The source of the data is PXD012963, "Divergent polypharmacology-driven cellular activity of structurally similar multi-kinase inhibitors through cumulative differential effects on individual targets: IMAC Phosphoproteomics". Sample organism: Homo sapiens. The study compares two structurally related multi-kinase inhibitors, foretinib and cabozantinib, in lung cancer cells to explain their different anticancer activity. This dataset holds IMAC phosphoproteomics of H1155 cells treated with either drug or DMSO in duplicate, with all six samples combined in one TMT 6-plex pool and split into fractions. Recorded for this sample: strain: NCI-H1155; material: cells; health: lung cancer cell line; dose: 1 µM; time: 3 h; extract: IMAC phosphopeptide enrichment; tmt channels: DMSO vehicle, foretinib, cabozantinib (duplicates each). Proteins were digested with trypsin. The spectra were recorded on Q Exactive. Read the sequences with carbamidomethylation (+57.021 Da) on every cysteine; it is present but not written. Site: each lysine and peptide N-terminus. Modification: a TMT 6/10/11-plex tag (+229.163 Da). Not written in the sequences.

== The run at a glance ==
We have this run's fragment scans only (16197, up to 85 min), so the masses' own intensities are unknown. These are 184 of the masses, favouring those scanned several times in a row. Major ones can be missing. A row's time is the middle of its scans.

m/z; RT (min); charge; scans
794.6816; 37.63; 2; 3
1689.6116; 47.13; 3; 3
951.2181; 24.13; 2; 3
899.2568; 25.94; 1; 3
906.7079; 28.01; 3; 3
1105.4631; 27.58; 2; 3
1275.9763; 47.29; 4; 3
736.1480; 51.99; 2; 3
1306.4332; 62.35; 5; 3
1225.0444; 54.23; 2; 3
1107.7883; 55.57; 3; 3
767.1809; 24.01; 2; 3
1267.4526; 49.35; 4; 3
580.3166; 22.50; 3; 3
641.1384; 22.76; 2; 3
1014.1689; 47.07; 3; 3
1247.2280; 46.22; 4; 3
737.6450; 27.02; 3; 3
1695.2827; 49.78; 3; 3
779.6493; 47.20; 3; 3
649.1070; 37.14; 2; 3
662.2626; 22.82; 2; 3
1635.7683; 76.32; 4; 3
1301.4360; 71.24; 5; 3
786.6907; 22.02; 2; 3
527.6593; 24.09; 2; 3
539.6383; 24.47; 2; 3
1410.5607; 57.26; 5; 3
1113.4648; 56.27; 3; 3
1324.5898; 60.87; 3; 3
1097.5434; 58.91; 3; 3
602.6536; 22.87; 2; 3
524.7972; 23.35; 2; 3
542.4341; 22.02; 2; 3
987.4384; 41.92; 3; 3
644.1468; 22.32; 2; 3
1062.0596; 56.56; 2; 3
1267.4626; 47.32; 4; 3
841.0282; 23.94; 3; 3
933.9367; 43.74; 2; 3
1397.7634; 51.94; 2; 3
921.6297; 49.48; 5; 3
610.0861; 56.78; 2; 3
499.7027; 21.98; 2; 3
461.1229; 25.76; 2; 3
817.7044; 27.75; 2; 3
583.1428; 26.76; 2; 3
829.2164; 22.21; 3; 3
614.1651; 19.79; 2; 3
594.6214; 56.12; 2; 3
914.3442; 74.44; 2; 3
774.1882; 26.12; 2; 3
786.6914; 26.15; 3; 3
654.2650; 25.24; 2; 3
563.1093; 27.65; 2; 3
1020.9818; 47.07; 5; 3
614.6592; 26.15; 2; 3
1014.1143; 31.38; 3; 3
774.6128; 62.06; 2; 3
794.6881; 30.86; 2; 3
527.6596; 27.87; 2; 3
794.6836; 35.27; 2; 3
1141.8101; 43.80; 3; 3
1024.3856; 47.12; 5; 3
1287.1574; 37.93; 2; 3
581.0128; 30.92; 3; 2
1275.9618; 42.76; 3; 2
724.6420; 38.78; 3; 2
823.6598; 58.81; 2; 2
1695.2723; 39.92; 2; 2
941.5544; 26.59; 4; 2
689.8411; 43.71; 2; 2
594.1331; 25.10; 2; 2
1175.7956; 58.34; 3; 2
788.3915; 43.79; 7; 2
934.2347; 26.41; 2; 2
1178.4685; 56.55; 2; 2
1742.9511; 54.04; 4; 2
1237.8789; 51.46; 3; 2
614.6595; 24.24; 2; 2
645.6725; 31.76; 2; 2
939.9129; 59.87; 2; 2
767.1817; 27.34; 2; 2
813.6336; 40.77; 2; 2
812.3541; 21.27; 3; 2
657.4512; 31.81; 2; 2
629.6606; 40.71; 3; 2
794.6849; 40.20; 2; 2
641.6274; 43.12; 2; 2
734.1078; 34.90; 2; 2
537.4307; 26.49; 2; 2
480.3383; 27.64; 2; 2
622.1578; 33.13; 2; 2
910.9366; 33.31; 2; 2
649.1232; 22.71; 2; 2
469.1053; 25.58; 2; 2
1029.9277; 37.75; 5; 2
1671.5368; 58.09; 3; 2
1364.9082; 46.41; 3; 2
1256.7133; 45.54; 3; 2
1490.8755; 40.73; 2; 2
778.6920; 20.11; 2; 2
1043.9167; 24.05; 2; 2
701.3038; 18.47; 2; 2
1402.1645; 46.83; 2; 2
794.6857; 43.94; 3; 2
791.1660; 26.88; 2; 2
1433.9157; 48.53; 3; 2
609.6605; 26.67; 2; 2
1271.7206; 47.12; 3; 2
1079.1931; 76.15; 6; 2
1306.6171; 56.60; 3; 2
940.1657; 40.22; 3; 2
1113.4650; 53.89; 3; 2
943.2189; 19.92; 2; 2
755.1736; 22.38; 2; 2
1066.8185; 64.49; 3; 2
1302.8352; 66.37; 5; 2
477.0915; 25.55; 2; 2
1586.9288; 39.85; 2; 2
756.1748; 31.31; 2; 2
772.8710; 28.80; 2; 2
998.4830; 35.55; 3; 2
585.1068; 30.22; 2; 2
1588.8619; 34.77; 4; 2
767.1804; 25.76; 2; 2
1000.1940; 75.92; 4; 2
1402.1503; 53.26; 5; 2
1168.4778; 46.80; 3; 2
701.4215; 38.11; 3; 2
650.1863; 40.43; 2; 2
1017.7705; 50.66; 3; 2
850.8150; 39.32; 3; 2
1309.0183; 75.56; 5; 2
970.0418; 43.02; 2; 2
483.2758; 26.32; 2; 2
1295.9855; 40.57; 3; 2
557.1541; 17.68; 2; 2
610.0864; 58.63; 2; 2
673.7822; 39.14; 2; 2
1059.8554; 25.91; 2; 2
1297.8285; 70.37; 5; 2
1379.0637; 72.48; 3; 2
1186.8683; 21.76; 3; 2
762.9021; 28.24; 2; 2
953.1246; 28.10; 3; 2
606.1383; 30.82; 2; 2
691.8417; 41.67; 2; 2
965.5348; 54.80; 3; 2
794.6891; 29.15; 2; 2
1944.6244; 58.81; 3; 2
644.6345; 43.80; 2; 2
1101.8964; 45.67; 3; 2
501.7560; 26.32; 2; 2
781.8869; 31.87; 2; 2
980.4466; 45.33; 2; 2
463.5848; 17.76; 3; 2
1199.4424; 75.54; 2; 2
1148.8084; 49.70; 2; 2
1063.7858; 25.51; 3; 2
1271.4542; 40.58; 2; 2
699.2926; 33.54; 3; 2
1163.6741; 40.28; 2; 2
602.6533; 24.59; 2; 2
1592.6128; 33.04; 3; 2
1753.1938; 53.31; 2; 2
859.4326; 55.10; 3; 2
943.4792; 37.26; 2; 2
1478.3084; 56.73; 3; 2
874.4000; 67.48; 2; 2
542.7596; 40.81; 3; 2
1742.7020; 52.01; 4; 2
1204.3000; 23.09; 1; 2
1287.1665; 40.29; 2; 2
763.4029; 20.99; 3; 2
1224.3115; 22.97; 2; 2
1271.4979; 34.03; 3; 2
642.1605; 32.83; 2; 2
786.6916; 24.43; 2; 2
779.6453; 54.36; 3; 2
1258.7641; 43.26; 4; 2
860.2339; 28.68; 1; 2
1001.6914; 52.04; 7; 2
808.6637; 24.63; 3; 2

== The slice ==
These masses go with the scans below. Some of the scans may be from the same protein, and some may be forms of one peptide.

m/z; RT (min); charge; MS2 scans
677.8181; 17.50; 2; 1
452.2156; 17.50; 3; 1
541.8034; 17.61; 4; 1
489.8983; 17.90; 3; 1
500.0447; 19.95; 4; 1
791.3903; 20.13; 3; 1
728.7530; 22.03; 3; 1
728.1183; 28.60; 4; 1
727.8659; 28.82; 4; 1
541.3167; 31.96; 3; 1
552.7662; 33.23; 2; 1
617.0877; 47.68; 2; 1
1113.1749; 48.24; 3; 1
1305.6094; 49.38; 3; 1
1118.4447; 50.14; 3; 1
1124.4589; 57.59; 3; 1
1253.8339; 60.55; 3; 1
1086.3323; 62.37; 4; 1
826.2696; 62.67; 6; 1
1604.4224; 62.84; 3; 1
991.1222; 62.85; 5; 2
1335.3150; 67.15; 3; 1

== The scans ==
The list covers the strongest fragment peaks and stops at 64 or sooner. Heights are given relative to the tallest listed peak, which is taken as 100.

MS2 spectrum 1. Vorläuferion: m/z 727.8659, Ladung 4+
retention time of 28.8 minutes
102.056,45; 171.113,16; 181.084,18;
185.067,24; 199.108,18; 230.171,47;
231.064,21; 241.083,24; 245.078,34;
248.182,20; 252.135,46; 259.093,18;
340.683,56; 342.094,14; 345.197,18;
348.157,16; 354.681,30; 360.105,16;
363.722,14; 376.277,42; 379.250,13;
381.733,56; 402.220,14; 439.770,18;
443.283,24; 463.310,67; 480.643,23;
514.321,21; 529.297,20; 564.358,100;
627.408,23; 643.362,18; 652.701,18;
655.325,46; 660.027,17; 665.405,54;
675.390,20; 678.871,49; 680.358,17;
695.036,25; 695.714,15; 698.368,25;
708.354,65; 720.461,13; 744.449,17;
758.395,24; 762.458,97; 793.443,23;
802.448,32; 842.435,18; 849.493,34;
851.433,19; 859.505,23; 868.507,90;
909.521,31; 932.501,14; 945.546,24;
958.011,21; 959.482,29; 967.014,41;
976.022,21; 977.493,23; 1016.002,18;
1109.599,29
Proposed sequence: DGPS[+79.9663]SAPAT[+79.9663]PTKAPYSPTTSK
Confidence in the match: 50%
Could also be: DGPSS[+79.9663]APAT[+79.9663]PTKAPYSPTTSK, probability 40%
Same sequence; the site is what is uncertain.
Protein: Deubiquitinating protein VCPIP1 (VCPIP1, Q96JH7)
Ions assigned (top candidate):
ion	m/z
intact tag	230.171
b1	345.197
internal PYS	348.157
y1	376.277
y5²⁺	381.733
b2	402.220
y2	463.310
y3	564.358
internal PTKA	627.408
b5-H3PO4	655.325
y4	665.405
y15³⁺	695.714
y5-H2O	744.449
y5	762.458
y6	849.493
b13-H3PO4²⁺	851.433
y12-H2O²⁺	859.505
y12²⁺	868.507
y14-H3PO4²⁺	945.546
y8	1109.599

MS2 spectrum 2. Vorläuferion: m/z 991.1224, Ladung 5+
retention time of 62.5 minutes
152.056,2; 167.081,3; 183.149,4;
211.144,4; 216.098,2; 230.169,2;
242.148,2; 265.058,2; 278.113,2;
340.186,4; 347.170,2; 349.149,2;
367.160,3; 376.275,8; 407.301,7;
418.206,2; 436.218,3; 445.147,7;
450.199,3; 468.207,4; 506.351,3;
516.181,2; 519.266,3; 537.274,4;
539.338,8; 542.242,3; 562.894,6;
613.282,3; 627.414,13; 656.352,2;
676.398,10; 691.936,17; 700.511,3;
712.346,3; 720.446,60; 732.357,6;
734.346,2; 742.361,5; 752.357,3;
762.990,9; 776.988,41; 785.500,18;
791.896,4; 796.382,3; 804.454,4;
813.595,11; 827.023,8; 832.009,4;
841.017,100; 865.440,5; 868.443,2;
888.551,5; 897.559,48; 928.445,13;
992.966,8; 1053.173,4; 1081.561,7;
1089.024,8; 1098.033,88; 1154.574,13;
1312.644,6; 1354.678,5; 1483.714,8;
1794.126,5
Proposed sequence: KIIPTLEEGLQLPS[+79.9663]PTATSQLPLESDAVECLNYQHYK with an M+1 precursor
Confidence in the match: 85%
Could also be: KIIPTLEEGLQLPSPT[+79.9663]ATSQLPLESDAVECLNYQHYK with an M+1 precursor, probability 10%
Same sequence; the site is what is uncertain.
Protein: Heterogeneous nuclear ribonucleoprotein K (HNRNPK, P61978)
Ions assigned (top candidate):
ion	m/z
internal IP-CO	183.149
internal IP	211.144
internal SQ	216.098
intact tag	230.169
internal LQ	242.148
internal PS[+79.9663]	265.058
internal NY	278.113
internal PLE	340.186
y1	376.275
b3²⁺	407.301
b5²⁺	506.351
y2	539.338
internal PLESD	542.242
b6²⁺	562.894
internal PLESDA	613.282
b7²⁺	627.414
y3	676.398
b8²⁺	691.936
b2	700.511
b9²⁺	720.446
y16³⁺	732.357
y9²⁺	742.361
b10²⁺	776.988
y10²⁺	791.896
y4	804.454
b3	813.595
b11-H2O²⁺	832.009
b11²⁺	841.017
b12-H2O²⁺	888.551
b12²⁺	897.559
y13²⁺	928.445
y14²⁺	992.966
y6	1081.561
y16-H2O²⁺	1089.024
y16²⁺	1098.033
y17²⁺	1154.574
y20²⁺	1312.644
y8	1354.678
y9	1483.714

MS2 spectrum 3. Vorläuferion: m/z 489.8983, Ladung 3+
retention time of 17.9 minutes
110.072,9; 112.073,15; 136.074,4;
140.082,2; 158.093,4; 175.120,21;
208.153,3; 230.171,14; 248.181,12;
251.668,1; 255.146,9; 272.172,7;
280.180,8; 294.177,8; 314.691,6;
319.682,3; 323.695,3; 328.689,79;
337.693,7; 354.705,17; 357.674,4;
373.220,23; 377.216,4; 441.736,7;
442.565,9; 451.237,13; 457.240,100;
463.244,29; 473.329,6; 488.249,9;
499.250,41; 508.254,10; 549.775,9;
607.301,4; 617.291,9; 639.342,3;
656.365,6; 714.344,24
Proposed sequence: RGSGS[+79.9663]PEDTPR
Confidence in the match: 98%
Protein: Dedicator of cytokinesis protein 6 (DOCK6, Q96HP0)
Ions assigned:
ion	m/z
y1-NH3	158.093
y1	175.120
intact tag	230.171
y2-NH3	255.146
y2	272.172
b4²⁺	294.177
b5-H3PO4²⁺	328.689
y6²⁺	357.674
y3	373.220
b6-H3PO4²⁺	377.216
b7-H3PO4²⁺	441.736
p-H3PO4³⁺	457.240
y4	488.249
b8-H3PO4²⁺	499.250
b9-H3PO4²⁺	549.775
y5	617.291
b5-H3PO4	656.365
y6	714.344

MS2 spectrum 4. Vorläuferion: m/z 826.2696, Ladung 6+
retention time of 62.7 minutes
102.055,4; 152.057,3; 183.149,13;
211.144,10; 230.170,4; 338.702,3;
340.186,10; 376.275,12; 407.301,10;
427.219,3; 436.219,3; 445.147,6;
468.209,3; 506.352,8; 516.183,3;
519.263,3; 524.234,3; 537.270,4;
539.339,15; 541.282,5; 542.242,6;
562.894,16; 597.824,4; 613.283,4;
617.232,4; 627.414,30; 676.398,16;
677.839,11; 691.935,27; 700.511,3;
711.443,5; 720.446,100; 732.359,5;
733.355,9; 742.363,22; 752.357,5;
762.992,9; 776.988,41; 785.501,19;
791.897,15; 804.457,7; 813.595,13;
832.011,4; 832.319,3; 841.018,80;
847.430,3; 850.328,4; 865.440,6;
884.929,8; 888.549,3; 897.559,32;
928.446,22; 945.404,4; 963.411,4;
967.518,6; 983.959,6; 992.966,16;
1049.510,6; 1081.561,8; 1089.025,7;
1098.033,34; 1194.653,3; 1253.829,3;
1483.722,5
Proposed sequence: KIIPTLEEGLQLPS[+79.9663]PTATSQLPLESDAVECLNYQHYK with an M+2 precursor
Confidence in the match: 60%
Could also be: KIIPTLEEGLQLPSPTATS[+79.9663]QLPLESDAVECLNYQHYK with an M+2 precursor, probability 20%; KIIPTLEEGLQLPSPTAT[+79.9663]SQLPLESDAVECLNYQHYK with an M+2 precursor, probability 5%; KIIPTLEEGLQLPSPT[+79.9663]ATSQLPLESDAVECLNYQHYK with an M+2 precursor, probability 5%
Same sequence; the site is what is uncertain.
Protein: Heterogeneous nuclear ribonucleoprotein K (HNRNPK, P61978)
Ions assigned (top candidate):
ion	m/z
imm E	102.055
internal IP-CO	183.149
internal IP	211.144
intact tag	230.170
y3²⁺	338.702
internal PLE	340.186
y1	376.275
b3²⁺	407.301
internal PLES	427.219
b5²⁺	506.352
y2	539.339
y6²⁺	541.282
internal PLESD	542.242
b6²⁺	562.894
y7²⁺	597.824
internal PLESDA	613.283
b7²⁺	627.414
y3	676.398
y8²⁺	677.839
b8²⁺	691.935
b2	700.511
b9-H2O²⁺	711.443
b9²⁺	720.446
y16³⁺	732.359
y9-H2O²⁺	733.355
y9²⁺	742.363
b10²⁺	776.988
y10²⁺	791.897
y4	804.457
b3	813.595
b11-H2O²⁺	832.011
b11²⁺	841.018
y12²⁺	884.929
b12-H2O²⁺	888.549
b12²⁺	897.559
y13²⁺	928.446
y5	967.518
y14-H2O²⁺	983.959
y14²⁺	992.966
y15²⁺	1049.510
y6	1081.561
y16-H2O²⁺	1089.025
y16²⁺	1098.033
y7	1194.653
b7	1253.829
y9	1483.722

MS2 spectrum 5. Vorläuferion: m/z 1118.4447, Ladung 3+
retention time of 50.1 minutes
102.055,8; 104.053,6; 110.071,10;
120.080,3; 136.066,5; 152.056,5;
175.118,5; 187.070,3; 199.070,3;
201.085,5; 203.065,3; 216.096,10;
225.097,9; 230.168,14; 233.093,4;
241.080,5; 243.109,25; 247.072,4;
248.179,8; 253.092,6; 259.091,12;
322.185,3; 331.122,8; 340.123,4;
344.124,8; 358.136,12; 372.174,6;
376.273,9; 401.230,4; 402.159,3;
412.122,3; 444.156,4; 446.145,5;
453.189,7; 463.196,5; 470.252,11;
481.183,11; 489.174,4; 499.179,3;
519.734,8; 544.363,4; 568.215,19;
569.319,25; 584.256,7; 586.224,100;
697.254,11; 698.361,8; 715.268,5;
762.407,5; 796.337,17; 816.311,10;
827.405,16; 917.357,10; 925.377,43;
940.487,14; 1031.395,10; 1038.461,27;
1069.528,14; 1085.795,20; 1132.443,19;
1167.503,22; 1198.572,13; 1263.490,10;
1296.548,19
Proposed sequence: GNS[+79.9663]VEELEEM[+15.9949]DSQDAEMTNTTEPMDHS with an M+2 precursor
Confidence in the match: 90%
Could also be: GNS[+79.9663]VEELEEMDSQDAEM[+15.9949]TNTTEPMDHS with an M+2 precursor, probability 5%
Same sequence; the site is what is uncertain.
Protein: Deubiquitinating protein VCPIP1 (VCPIP1, Q96JH7)
Ions assigned (top candidate):
ion	m/z
imm E	102.055
imm M	104.053
imm H	110.071
internal DA	187.070
internal AE	201.085
internal DS	203.065
internal SQ	216.096
y2-H2O	225.097
intact tag	230.168
internal MT	233.093
internal EE-H2O	241.080
y2	243.109
internal MD	247.072
internal DH	253.092
internal EE	259.091
internal DSQ	331.122
y3-H2O	340.123
internal PMD	344.124
y3	358.136
internal EEL	372.174
b2	401.230
internal SQDA	402.159
internal DSQD	446.145
b3-H3PO4	470.252
internal PMDH	481.183
y4	489.174
y5-H2O	568.215
b4-H3PO4	569.319
y5	586.224
y6-H2O	697.254
b5-H3PO4	698.361
y6	715.268
b5	796.337
y7	816.311
b6-H3PO4	827.405
y8	917.357
b6	925.377
b7-H3PO4	940.487
y9	1031.395
b7	1038.461
b8-H3PO4	1069.528
y10	1132.443
b8	1167.503
b9-H3PO4	1198.572
y11	1263.490
b9	1296.548

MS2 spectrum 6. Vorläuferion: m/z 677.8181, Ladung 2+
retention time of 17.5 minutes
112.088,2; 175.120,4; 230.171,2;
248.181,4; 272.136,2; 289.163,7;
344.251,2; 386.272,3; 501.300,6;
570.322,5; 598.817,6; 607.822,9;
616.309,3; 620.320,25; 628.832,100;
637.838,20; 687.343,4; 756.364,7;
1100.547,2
Proposed sequence: RDS[+79.9663]APTENR
Confidence in the match: 99%
Protein: Rho guanine nucleotide exchange factor 18 (ARHGEF18, Q6ZSZ5)
Ions assigned:
ion	m/z
imm R-NH3	112.088
y1	175.120
intact tag	230.171
y2-NH3	272.136
y2	289.163
b1	386.272
b2	501.300
b3-H3PO4	570.322
y5	616.309
p-H3PO4²⁺	628.832
y6	687.343
y7-H3PO4	756.364

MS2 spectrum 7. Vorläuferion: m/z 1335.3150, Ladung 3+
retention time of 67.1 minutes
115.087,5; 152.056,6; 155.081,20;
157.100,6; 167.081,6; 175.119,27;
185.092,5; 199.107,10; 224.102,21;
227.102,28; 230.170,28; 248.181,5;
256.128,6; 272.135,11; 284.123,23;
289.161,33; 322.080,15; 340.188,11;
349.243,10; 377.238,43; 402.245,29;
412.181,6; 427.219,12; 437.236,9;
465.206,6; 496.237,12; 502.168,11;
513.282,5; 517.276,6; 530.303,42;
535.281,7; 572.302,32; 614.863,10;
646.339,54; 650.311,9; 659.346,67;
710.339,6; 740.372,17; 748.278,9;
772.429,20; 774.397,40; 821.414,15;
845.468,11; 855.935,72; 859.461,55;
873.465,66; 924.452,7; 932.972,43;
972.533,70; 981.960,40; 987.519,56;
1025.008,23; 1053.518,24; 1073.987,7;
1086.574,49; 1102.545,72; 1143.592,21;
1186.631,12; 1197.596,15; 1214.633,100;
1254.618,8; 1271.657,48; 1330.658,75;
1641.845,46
Proposed sequence: FPGDQVVNGAGPELSTGPSPGS[+79.9663]PTLDIDQSIEQLNR with an M+2 precursor
Confidence in the match: 98%
Protein: Tensin-3 (TNS3, Q68CZ2)
Ions assigned:
ion	m/z
internal PG	155.081
internal PS-H2O	167.081
y1	175.119
internal PS	185.092
internal PT	199.107
internal PE	227.102
intact tag	230.170
internal TGP	256.128
y2-NH3	272.135
internal GPE	284.123
y2	289.161
internal PGS[+79.9663]	322.080
internal PEL	340.188
a1	349.243
b1	377.238
y3	402.245
internal PELS	427.219
y4-NH3	513.282
y4	530.303
b4	646.339
y5	659.346
y6	772.429
b5	774.397
a6	845.468
y15-H3PO4²⁺	855.935
y7	859.461
b6	873.465
y17-H3PO4²⁺	932.972
b7	972.533
y17²⁺	981.960
y8	987.519
y19-H3PO4²⁺	1025.008
y20-H3PO4²⁺	1053.518
b8	1086.574
y9	1102.545
b9	1143.592
b10-NH3	1197.596
b10	1214.633
b11-NH3	1254.618
b11	1271.657
y11	1330.658
y14	1641.845

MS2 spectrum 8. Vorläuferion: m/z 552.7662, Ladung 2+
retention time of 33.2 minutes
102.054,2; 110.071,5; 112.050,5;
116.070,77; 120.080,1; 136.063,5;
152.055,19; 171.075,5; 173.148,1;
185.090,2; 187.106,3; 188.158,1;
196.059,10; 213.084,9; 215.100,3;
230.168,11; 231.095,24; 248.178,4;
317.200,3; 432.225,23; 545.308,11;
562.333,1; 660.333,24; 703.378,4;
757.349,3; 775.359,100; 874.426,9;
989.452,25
Proposed sequence: SDLDDVDP
Confidence in the match: 99%
Protein: Ubiquitin carboxyl-terminal hydrolase 24 (USP24, Q9UPU5)
Ions assigned:
ion	m/z
y1	116.070
internal DV-CO	187.106
y2-H2O	213.084
internal DV	215.100
intact tag	230.168
y2	231.095
b1	317.200
b2	432.225
b3	545.308
b4	660.333
b5-H2O	757.349
b5	775.359
b6	874.426
b7	989.452

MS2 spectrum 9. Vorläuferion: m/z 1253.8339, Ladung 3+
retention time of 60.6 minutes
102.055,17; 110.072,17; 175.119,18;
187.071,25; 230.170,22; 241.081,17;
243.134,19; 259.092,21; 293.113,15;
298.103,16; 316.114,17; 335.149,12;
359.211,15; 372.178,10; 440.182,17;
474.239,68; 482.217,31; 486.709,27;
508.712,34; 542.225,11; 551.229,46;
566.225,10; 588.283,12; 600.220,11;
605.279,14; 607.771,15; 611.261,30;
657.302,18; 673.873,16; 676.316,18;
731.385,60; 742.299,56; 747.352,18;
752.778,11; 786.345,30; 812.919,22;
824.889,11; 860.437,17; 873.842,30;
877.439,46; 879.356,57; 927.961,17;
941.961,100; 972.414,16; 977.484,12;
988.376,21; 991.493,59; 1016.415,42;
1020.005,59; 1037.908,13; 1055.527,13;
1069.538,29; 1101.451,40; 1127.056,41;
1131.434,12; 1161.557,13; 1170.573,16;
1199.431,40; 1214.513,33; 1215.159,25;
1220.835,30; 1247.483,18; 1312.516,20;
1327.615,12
Proposed sequence: EDNS[+79.9663]EGEEILEEVGGDLEEEDDHHMEFCR with an M+2 precursor
Confidence in the match: 99%
Protein: Chromodomain-helicase-DNA-binding protein 4 (CHD4, Q14839)
Ions assigned:
ion	m/z
imm E	102.055
imm H	110.072
y1	175.119
internal EG	187.071
intact tag	230.170
internal EE-H2O	241.081
internal EI	243.134
internal EE	259.092
internal EGE-H2O	298.103
internal EGE	316.114
y2	335.149
b1	359.211
internal EEI	372.178
y6²⁺	440.182
b2	474.239
y3	482.217
y7²⁺	508.712
y8²⁺	566.225
b3	588.283
y4	611.261
b4-H3PO4	657.302
y5	742.299
y11²⁺	752.778
b5-H3PO4	786.345
y13²⁺	873.842
y6	879.356
b7-H3PO4	972.414
y16²⁺	988.376
y7	1016.415
y17²⁺	1037.908
b8-H3PO4	1101.451
y8	1131.434
b8	1199.431
p-NH3³⁺	1247.483
b9	1312.516
b10-H3PO4	1327.615

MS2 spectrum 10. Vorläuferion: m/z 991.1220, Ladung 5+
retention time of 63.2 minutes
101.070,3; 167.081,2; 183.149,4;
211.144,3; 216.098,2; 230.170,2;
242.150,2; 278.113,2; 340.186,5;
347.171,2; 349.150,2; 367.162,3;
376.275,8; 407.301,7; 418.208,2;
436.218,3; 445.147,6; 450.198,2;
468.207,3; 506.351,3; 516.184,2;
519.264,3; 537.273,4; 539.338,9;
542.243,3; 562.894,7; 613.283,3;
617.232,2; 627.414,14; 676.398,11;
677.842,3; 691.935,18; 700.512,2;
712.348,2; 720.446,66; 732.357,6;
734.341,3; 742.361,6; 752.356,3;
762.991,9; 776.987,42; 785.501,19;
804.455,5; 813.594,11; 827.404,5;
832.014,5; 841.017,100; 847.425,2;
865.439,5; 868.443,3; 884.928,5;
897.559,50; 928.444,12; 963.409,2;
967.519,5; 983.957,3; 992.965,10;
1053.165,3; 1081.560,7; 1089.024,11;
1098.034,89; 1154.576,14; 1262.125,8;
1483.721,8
Proposed sequence: KIIPTLEEGLQLPS[+79.9663]PTATSQLPLESDAVECLNYQHYK with an M+1 precursor
Confidence in the match: 70%
Could also be: KIIPTLEEGLQLPSPTAT[+79.9663]SQLPLESDAVECLNYQHYK with an M+1 precursor, probability 10%; KIIPTLEEGLQLPSPT[+79.9663]ATSQLPLESDAVECLNYQHYK with an M+1 precursor, probability 10%; KIIPTLEEGLQLPSPTATS[+79.9663]QLPLESDAVECLNYQHYK with an M+1 precursor, probability 5%
Same sequence; the site is what is uncertain.
Protein: Heterogeneous nuclear ribonucleoprotein K (HNRNPK, P61978)
Ions assigned (top candidate):
ion	m/z
imm Q	101.070
internal IP-CO	183.149
internal IP	211.144
internal SQ	216.098
intact tag	230.170
internal LQ	242.150
internal NY	278.113
internal PLE	340.186
y1	376.275
b3²⁺	407.301
b5²⁺	506.351
y2	539.338
internal PLESD	542.243
b6²⁺	562.894
internal PLESDA	613.283
b7²⁺	627.414
y3	676.398
y8²⁺	677.842
b8²⁺	691.935
b2	700.512
b9²⁺	720.446
y16³⁺	732.357
y9²⁺	742.361
b10²⁺	776.987
y4	804.455
b3	813.594
b11-H2O²⁺	832.014
b11²⁺	841.017
y12²⁺	884.928
b12²⁺	897.559
y13²⁺	928.444
y5	967.519
y14-H2O²⁺	983.957
y14²⁺	992.965
y25³⁺	1053.165
y6	1081.560
y16-H2O²⁺	1089.024
y16²⁺	1098.034
y17²⁺	1154.576
y19²⁺	1262.125
y9	1483.721

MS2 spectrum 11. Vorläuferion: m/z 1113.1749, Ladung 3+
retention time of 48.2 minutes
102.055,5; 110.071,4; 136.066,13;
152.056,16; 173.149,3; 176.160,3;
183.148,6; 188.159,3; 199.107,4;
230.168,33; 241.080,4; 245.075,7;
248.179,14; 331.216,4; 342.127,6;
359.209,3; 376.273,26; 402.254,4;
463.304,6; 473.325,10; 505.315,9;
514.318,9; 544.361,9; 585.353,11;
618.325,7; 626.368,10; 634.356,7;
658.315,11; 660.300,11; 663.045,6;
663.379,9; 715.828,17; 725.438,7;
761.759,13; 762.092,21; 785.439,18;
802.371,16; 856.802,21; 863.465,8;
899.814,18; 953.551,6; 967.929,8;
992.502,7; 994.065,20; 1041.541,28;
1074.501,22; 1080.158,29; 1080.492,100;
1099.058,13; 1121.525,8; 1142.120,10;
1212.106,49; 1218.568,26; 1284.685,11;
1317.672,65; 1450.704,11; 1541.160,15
Proposed sequence: TATDS[+79.9663]DERIDDEIDTEVEETQEEK with an M+2 precursor
Confidence in the match: 95%
Protein: Zinc finger CCCH domain-containing protein 8 (ZC3H8, Q8N5P1)
Ions assigned:
ion	m/z
imm E	102.055
intact tag	230.168
b1	331.216
y1	376.273
b2	402.254
y2	505.315
b4	618.325
y3	634.356
b10-H3PO4²⁺	658.315
b11-H3PO4²⁺	715.828
b6-H3PO4	802.371
y5	863.465
y6	992.502
y18²⁺	1218.568
y10	1450.704

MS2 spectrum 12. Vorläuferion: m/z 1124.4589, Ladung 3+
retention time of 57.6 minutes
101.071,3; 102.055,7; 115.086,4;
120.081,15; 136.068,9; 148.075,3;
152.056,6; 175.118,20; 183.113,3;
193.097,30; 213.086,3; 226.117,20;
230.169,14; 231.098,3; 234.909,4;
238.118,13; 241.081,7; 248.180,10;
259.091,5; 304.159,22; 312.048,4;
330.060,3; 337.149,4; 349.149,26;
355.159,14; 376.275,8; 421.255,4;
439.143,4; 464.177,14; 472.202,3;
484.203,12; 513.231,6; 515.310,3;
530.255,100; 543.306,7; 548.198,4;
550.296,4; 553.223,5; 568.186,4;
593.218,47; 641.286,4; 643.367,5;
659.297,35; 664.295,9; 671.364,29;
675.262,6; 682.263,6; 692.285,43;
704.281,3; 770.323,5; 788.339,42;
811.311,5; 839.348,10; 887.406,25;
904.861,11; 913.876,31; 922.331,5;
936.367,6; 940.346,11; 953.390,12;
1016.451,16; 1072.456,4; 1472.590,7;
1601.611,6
Proposed sequence: unidentified

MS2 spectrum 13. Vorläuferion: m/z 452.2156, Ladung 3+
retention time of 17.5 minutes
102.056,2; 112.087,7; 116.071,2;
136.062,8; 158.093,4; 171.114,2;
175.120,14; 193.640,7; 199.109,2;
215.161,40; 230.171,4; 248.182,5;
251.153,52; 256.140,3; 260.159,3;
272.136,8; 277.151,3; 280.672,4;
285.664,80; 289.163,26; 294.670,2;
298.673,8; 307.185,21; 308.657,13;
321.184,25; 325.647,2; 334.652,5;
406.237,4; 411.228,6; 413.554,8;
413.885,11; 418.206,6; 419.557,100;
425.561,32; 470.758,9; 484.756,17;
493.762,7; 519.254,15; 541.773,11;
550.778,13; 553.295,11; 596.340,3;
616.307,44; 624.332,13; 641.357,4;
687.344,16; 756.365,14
Same neutral mass as scan 6, at another charge and at about the same time. Recurring here: scan 6's y1, y2, y5 and y6.
Proposed sequence: RDS[+79.9663]APTENR
Confidence in the match: 99%
Protein: Rho guanine nucleotide exchange factor 18 (ARHGEF18, Q6ZSZ5)
Ions assigned:
ion	m/z
imm E	102.056
imm R-NH3	112.087
y1-NH3	158.093
internal PT-CO	171.114
y1	175.120
b1²⁺	193.640
internal PT	199.109
intact tag	230.171
b2²⁺	251.153
y2-NH3	272.136
b3-H3PO4²⁺	285.664
y2	289.163
y5²⁺	308.657
b4-H3PO4²⁺	321.184
b3-H2O²⁺	325.647
b3²⁺	334.652
y3	418.206
p-H3PO4³⁺	419.557
b7-H3PO4²⁺	484.756
y4	519.254
b8-H3PO4²⁺	541.773
y5	616.307
b4-H3PO4	641.357
y6	687.344
y7-H3PO4	756.365

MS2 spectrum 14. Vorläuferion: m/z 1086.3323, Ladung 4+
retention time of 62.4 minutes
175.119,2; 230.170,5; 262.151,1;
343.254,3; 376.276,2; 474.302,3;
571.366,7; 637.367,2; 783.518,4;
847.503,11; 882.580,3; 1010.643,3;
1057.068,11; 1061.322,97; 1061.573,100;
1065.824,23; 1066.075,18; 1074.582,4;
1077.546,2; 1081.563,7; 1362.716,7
Proposed sequence: LLDLVVQPVPRPSQCSEFIQQSSMKS[+79.9663]PLYLVSR with an M+2 precursor
Confidence in the match: 60%
Could also be: LLDLVVQPVPRPSQCSEFIQQSS[+79.9663]MKSPLYLVSR with an M+2 precursor, probability 10%; LLDLVVQPVPRPSQCSEFIQQS[+79.9663]SMKSPLYLVSR with an M+2 precursor, probability 10%
Same sequence; the site is what is uncertain.
Protein: Protein ELYS (AHCTF1, Q8WYP5), if the peptide is right
Ions assigned (top candidate):
ion	m/z
y1	175.119
intact tag	230.170
y2	262.151
b1	343.254
y4	474.302
b3	571.366
y5	637.367
b5	783.518
y7	847.503
b6	882.580
b7	1010.643
b17-NH3²⁺	1066.075
b17²⁺	1074.582
p-NH3⁴⁺	1081.563

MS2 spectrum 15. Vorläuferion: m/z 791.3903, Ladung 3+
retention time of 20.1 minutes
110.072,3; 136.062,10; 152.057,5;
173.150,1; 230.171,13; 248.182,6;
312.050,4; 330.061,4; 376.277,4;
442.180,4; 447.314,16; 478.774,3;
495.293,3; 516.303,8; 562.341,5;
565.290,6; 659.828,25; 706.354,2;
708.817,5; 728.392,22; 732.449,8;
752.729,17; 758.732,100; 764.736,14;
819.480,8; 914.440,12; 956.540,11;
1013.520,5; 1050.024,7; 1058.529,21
Proposed sequence: S[+79.9663]NKGCSEDHSGLDAK
Confidence in the match: 55%
Could also be: SNKGCS[+79.9663]EDHSGLDAK, probability 35%
Same sequence; the site is what is uncertain.
Protein: Protein PRRC2B (PRRC2B, Q5JSZ5)
Ions assigned (top candidate):
ion	m/z
imm H	110.072
intact tag	230.171
y1	376.277
y2	447.314
y7²⁺	478.774
y3	562.341
b8-H3PO4²⁺	659.828
b8²⁺	708.817
y5	732.449
p-H3PO4³⁺	758.732
y6	819.480
b13-H3PO4²⁺	914.440
y7	956.540

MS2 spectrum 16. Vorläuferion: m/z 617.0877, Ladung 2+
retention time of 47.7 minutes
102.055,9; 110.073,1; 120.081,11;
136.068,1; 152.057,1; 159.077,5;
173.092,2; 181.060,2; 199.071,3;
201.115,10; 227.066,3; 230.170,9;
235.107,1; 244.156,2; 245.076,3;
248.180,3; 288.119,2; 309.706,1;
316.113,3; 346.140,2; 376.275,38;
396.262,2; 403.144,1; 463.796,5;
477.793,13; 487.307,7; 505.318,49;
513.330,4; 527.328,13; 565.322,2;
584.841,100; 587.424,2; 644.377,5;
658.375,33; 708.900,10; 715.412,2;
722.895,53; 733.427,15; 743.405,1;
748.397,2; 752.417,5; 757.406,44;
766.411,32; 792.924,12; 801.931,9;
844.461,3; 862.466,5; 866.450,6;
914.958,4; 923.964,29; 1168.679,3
Proposed sequence: unknown

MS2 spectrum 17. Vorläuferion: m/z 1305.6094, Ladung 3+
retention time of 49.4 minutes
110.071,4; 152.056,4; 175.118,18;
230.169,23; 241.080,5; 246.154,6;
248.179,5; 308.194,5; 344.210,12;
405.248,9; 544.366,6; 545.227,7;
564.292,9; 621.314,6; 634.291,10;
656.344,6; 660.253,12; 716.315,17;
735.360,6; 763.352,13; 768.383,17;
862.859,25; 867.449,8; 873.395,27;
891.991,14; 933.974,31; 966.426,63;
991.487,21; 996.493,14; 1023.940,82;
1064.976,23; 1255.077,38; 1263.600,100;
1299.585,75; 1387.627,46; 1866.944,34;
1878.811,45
Proposed sequence: NGYGFVEFEDSRDADDAVYELNGKELCGER with an M+2 precursor
Confidence in the match: 90%
Protein: Serine/arginine-rich splicing factor 6 (SRSF6, Q13247)
Ions assigned:
ion	m/z
y1	175.118
intact tag	230.169
b1	344.210
b3	564.292
b4	621.314
y5	634.291
b5	768.383
b6	867.449
b13²⁺	873.395
y14²⁺	933.974
b15²⁺	966.426
y15²⁺	991.487
b7	996.493
b16²⁺	1023.940
y20-NH3²⁺	1255.077
y20²⁺	1263.600
b10	1387.627
y14	1866.944

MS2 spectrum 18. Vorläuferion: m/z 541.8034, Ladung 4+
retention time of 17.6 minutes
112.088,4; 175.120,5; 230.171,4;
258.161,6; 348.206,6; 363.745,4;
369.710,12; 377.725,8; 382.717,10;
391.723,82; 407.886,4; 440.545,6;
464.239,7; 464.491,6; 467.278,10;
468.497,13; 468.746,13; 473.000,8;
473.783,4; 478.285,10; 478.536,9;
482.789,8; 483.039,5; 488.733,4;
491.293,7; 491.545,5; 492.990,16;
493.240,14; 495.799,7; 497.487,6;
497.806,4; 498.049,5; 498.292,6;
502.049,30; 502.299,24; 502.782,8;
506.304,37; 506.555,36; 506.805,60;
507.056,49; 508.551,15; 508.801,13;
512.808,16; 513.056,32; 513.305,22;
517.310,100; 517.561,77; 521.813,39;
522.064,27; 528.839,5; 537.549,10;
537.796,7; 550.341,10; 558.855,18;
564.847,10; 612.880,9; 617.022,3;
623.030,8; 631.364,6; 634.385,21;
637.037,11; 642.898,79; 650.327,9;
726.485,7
Proposed sequence: ERPTS[+79.9663]PAPHRPPKR
Confidence in the match: 80%
Could also be: ERPT[+79.9663]SPAPHRPPKR, probability 10%
Same sequence; the site is what is uncertain.
Protein: NAD-dependent protein deacylase sirtuin-6 (SIRT6, Q8N6T7)
Ions assigned (top candidate):
ion	m/z
imm R-NH3	112.088
y1	175.120
intact tag	230.171
b2²⁺	258.161
b4-H2O²⁺	348.206
y4²⁺	363.745
b5-H3PO4²⁺	391.723
b2-NH3	498.292
p-H3PO4⁴⁺	517.310
p-H3PO4⁴⁺ 13C	517.561
p-NH3⁴⁺	537.549
p-NH3⁴⁺ 13C	537.796
y7-NH3²⁺	550.341
y7²⁺	558.855
y9-NH3²⁺	634.385
y9²⁺	642.898
y4	726.485

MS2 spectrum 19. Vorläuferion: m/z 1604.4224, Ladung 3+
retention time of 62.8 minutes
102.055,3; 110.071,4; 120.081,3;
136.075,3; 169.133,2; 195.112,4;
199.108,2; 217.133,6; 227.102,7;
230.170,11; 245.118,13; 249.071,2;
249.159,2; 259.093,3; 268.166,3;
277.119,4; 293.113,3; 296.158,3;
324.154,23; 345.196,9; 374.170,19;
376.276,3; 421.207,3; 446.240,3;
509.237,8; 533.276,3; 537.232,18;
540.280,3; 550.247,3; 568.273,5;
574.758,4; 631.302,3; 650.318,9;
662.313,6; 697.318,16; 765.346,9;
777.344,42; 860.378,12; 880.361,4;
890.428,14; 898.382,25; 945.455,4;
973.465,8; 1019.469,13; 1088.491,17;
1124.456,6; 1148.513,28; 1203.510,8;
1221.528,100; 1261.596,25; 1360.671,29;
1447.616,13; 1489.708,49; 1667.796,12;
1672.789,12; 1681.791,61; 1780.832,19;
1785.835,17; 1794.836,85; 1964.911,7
Proposed sequence: DTSEDIEELVEPVAAHGPKIEEEEQEPEPPEPFEYIDD with an M+2 precursor
Confidence in the match: 75%
Could also be: DTSEDIEELVEPVAAHGPKIEEEEQ[+0.9840]EPEPPEPFEYIDD with an M+1 precursor, probability 15%
Deamidation and a 13C precursor both add about 1 Da.
Protein: 26S proteasome non-ATPase regulatory subunit 1 (PSMD1, Q99460)
Ions assigned (top candidate):
ion	m/z
imm E	102.055
imm H	110.071
imm F	120.081
imm Y	136.075
internal PP	195.112
internal EP-CO	199.108
internal EP	227.102
intact tag	230.170
y2	249.071
internal EE	259.093
internal PVA	268.166
internal FE	277.119
internal EY	293.113
internal PEP	324.154
b1	345.196
internal EPF	374.170
internal PEPP	421.207
b2	446.240
b3	533.276
internal PFEY	537.232
internal PEPPE	550.247
internal PPEPF	568.273
internal PFEYI	650.318
b4	662.313
internal PPEPFE	697.318
internal PFEYID	765.346
b5	777.344
b6	890.428
y7	898.382
b7	1019.469
b8	1148.513
y10-H2O	1203.510
y10	1221.528
b9	1261.596
b10	1360.671
y12	1447.616
b11	1489.708

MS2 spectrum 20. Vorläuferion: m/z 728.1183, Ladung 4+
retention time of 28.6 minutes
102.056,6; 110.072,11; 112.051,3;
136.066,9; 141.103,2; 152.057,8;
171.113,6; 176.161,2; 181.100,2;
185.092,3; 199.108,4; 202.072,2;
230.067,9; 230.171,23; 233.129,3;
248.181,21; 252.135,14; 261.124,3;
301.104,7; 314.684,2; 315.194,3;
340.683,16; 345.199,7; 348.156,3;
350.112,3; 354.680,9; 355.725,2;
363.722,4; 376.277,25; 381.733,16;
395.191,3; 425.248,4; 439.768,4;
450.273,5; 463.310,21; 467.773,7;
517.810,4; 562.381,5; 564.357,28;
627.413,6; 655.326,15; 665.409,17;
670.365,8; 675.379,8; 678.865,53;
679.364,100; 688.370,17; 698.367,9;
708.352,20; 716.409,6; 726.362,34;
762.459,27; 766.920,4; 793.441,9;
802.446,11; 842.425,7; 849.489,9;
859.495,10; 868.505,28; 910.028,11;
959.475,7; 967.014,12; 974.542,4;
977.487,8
Proposed sequence: DGPSS[+79.9663]APAT[+79.9663]PTKAPYSPTTSK with an M+1 precursor
Confidence in the match: 55%
Could also be: DGPS[+79.9663]SAPAT[+79.9663]PTKAPYSPTTSK with an M+1 precursor, probability 30%
Same sequence; the site is what is uncertain.
Protein: Deubiquitinating protein VCPIP1 (VCPIP1, Q96JH7)
Ions assigned (top candidate):
ion	m/z
intact tag	230.171
b1	345.199
internal PYS	348.156
internal PAT[+79.9663]	350.112
y1	376.277
y5²⁺	381.733
y6²⁺	425.248
y2	463.310
y3	564.357
b5-H3PO4	655.326
y4	665.409
b6-H3PO4	726.362
y5	762.459
y6	849.489
y12-H2O²⁺	859.495
y12²⁺	868.505
y13-H3PO4²⁺	910.028

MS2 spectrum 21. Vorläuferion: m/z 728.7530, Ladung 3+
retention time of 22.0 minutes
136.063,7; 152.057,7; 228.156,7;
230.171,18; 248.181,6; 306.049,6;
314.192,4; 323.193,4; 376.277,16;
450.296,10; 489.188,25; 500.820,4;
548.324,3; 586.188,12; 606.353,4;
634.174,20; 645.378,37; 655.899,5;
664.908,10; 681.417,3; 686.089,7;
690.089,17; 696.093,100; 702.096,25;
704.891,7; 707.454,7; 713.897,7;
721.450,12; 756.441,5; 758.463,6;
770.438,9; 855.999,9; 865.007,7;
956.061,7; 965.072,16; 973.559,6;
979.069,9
Proposed sequence: KRSS[+79.9663]TLSQLPGDK
Confidence in the match: 55%
Could also be: KRS[+79.9663]STLSQLPGDK, probability 45%
Same sequence; the site is what is uncertain.
Protein: C-Jun-amino-terminal kinase-interacting protein 4 (SPAG9, O60271)
Ions assigned (top candidate):
ion	m/z
intact tag	230.171
y4-H2O²⁺	314.192
y4²⁺	323.193
y1	376.277
b4-H3PO4²⁺	450.296
b5-H3PO4²⁺	500.820
y3	548.324
b6²⁺	606.353
y4	645.378
b8-H3PO4²⁺	664.908
p-H3PO4³⁺	696.093
b8-H2O²⁺	704.891
b8²⁺	713.897
b9-H3PO4²⁺	721.450
y5	758.463
b9²⁺	770.438
b12-H3PO4²⁺	855.999
y7	973.559

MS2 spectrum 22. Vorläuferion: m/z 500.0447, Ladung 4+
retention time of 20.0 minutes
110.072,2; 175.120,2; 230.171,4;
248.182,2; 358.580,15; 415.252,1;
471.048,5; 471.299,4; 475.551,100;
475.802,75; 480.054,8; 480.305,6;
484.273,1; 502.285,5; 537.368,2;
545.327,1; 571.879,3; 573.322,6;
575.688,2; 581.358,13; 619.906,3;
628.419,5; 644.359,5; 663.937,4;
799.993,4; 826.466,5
Proposed sequence: AGGSAALS[+79.9663]PSKKR
Confidence in the match: 98%
Protein: Histone H1.10 (H1-10, Q92522)
Ions assigned:
ion	m/z
y1	175.120
intact tag	230.171
y5³⁺	358.580
b3	415.252
p-H3PO4⁴⁺	475.551
p-H3PO4⁴⁺ 13C	475.802
b4-H2O	484.273
b4	502.285
y5²⁺	537.368
a5	545.327
y6-H3PO4²⁺	571.879
b5	573.322
y7-H3PO4²⁺	628.419
b6	644.359
y8-H3PO4²⁺	663.937
y12-H3PO4²⁺	799.993
b8-H3PO4	826.466

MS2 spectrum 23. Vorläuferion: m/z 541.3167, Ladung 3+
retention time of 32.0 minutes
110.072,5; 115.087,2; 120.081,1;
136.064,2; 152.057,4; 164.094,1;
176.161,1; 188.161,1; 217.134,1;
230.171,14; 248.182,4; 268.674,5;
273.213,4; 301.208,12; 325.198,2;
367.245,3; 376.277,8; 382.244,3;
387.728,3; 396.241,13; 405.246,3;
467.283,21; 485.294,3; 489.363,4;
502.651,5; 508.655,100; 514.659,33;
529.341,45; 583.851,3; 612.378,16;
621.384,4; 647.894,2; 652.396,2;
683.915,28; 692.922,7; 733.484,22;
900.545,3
Proposed sequence: APS[+79.9663]PARPFLK
Confidence in the match: 75%
Protein: Microtubule cross-linking factor 1 (MTCL1, Q9Y4B5), if the peptide is right
Ions assigned:
ion	m/z
imm F	120.081
intact tag	230.171
a1	273.213
b1	301.208
internal PAR	325.198
y4²⁺	367.245
y1	376.277
b6-H3PO4²⁺	396.241
b3-H3PO4	467.283
y2	489.363
p-H3PO4³⁺	508.655
y7²⁺	529.341
y9-H3PO4²⁺	612.378
y4	733.484

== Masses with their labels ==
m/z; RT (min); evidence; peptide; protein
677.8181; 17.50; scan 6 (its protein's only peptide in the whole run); RDS[+79.9663]APTENR; ARHGEF18 (rests on one peptide)
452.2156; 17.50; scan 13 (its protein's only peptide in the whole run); RDS[+79.9663]APTENR; ARHGEF18 (rests on one peptide)
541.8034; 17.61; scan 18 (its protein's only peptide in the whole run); ERPTS[+79.9663]PAPHRPPKR (site uncertain); SIRT6 (rests on one peptide)
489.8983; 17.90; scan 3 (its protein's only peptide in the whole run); RGSGS[+79.9663]PEDTPR; DOCK6 (rests on one peptide)
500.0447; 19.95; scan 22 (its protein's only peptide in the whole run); AGGSAALS[+79.9663]PSKKR; H1-10 (rests on one peptide)
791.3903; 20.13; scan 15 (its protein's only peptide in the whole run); S[+79.9663]NKGCSEDHSGLDAK (site uncertain); PRRC2B (rests on one peptide)
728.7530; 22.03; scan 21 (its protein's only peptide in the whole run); KRSS[+79.9663]TLSQLPGDK (site uncertain); SPAG9 (rests on one peptide)
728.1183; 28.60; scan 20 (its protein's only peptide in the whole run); DGPSS[+79.9663]APAT[+79.9663]PTKAPYSPTTSK with an M+1 precursor (site uncertain); VCPIP1 (rests on one peptide)
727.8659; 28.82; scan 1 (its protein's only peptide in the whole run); DGPS[+79.9663]SAPAT[+79.9663]PTKAPYSPTTSK (site uncertain); VCPIP1 (rests on one peptide)
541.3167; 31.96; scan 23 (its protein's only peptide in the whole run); APS[+79.9663]PARPFLK (uncertain); MTCL1, if the peptide is right (rests on one peptide)
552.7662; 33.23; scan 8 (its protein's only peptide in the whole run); SDLDDVDP; USP24 (rests on one peptide)
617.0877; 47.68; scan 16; unlabelled; -
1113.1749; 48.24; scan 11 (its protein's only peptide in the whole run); TATDS[+79.9663]DERIDDEIDTEVEETQEEK with an M+2 precursor; ZC3H8 (rests on one peptide)
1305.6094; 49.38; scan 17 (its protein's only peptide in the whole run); NGYGFVEFEDSRDADDAVYELNGKELCGER with an M+2 precursor; SRSF6 (rests on one peptide)
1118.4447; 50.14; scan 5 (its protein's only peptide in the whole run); GNS[+79.9663]VEELEEM[+15.9949]DSQDAEMTNTTEPMDHS with an M+2 precursor (site uncertain); VCPIP1 (rests on one peptide)
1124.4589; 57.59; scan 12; unlabelled; -
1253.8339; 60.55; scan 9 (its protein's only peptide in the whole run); EDNS[+79.9663]EGEEILEEVGGDLEEEDDHHMEFCR with an M+2 precursor; CHD4 (rests on one peptide)
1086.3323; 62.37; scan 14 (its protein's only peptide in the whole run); LLDLVVQPVPRPSQCSEFIQQSSMKS[+79.9663]PLYLVSR with an M+2 precursor (uncertain); AHCTF1, if the peptide is right (rests on one peptide)
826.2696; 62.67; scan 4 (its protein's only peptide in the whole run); KIIPTLEEGLQLPS[+79.9663]PTATSQLPLESDAVECLNYQHYK with an M+2 precursor (site uncertain); HNRNPK (rests on one peptide)
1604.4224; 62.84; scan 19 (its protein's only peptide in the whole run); DTSEDIEELVEPVAAHGPKIEEEEQEPEPPEPFEYIDD with an M+2 precursor (uncertain); PSMD1 (rests on one peptide)
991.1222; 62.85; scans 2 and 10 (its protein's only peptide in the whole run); KIIPTLEEGLQLPS[+79.9663]PTATSQLPLESDAVECLNYQHYK with an M+1 precursor (site uncertain); HNRNPK (rests on one peptide)
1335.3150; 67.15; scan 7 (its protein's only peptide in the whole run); FPGDQVVNGAGPELSTGPSPGS[+79.9663]PTLDIDQSIEQLNR with an M+2 precursor; TNS3 (rests on one peptide)

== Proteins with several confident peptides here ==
- Scans 1, 5 and 20: 2 peptides of Deubiquitinating protein VCPIP1 (VCPIP1, Q96JH7). These scans cover residues 753-773 and 1196-1222 of its 1222 residues.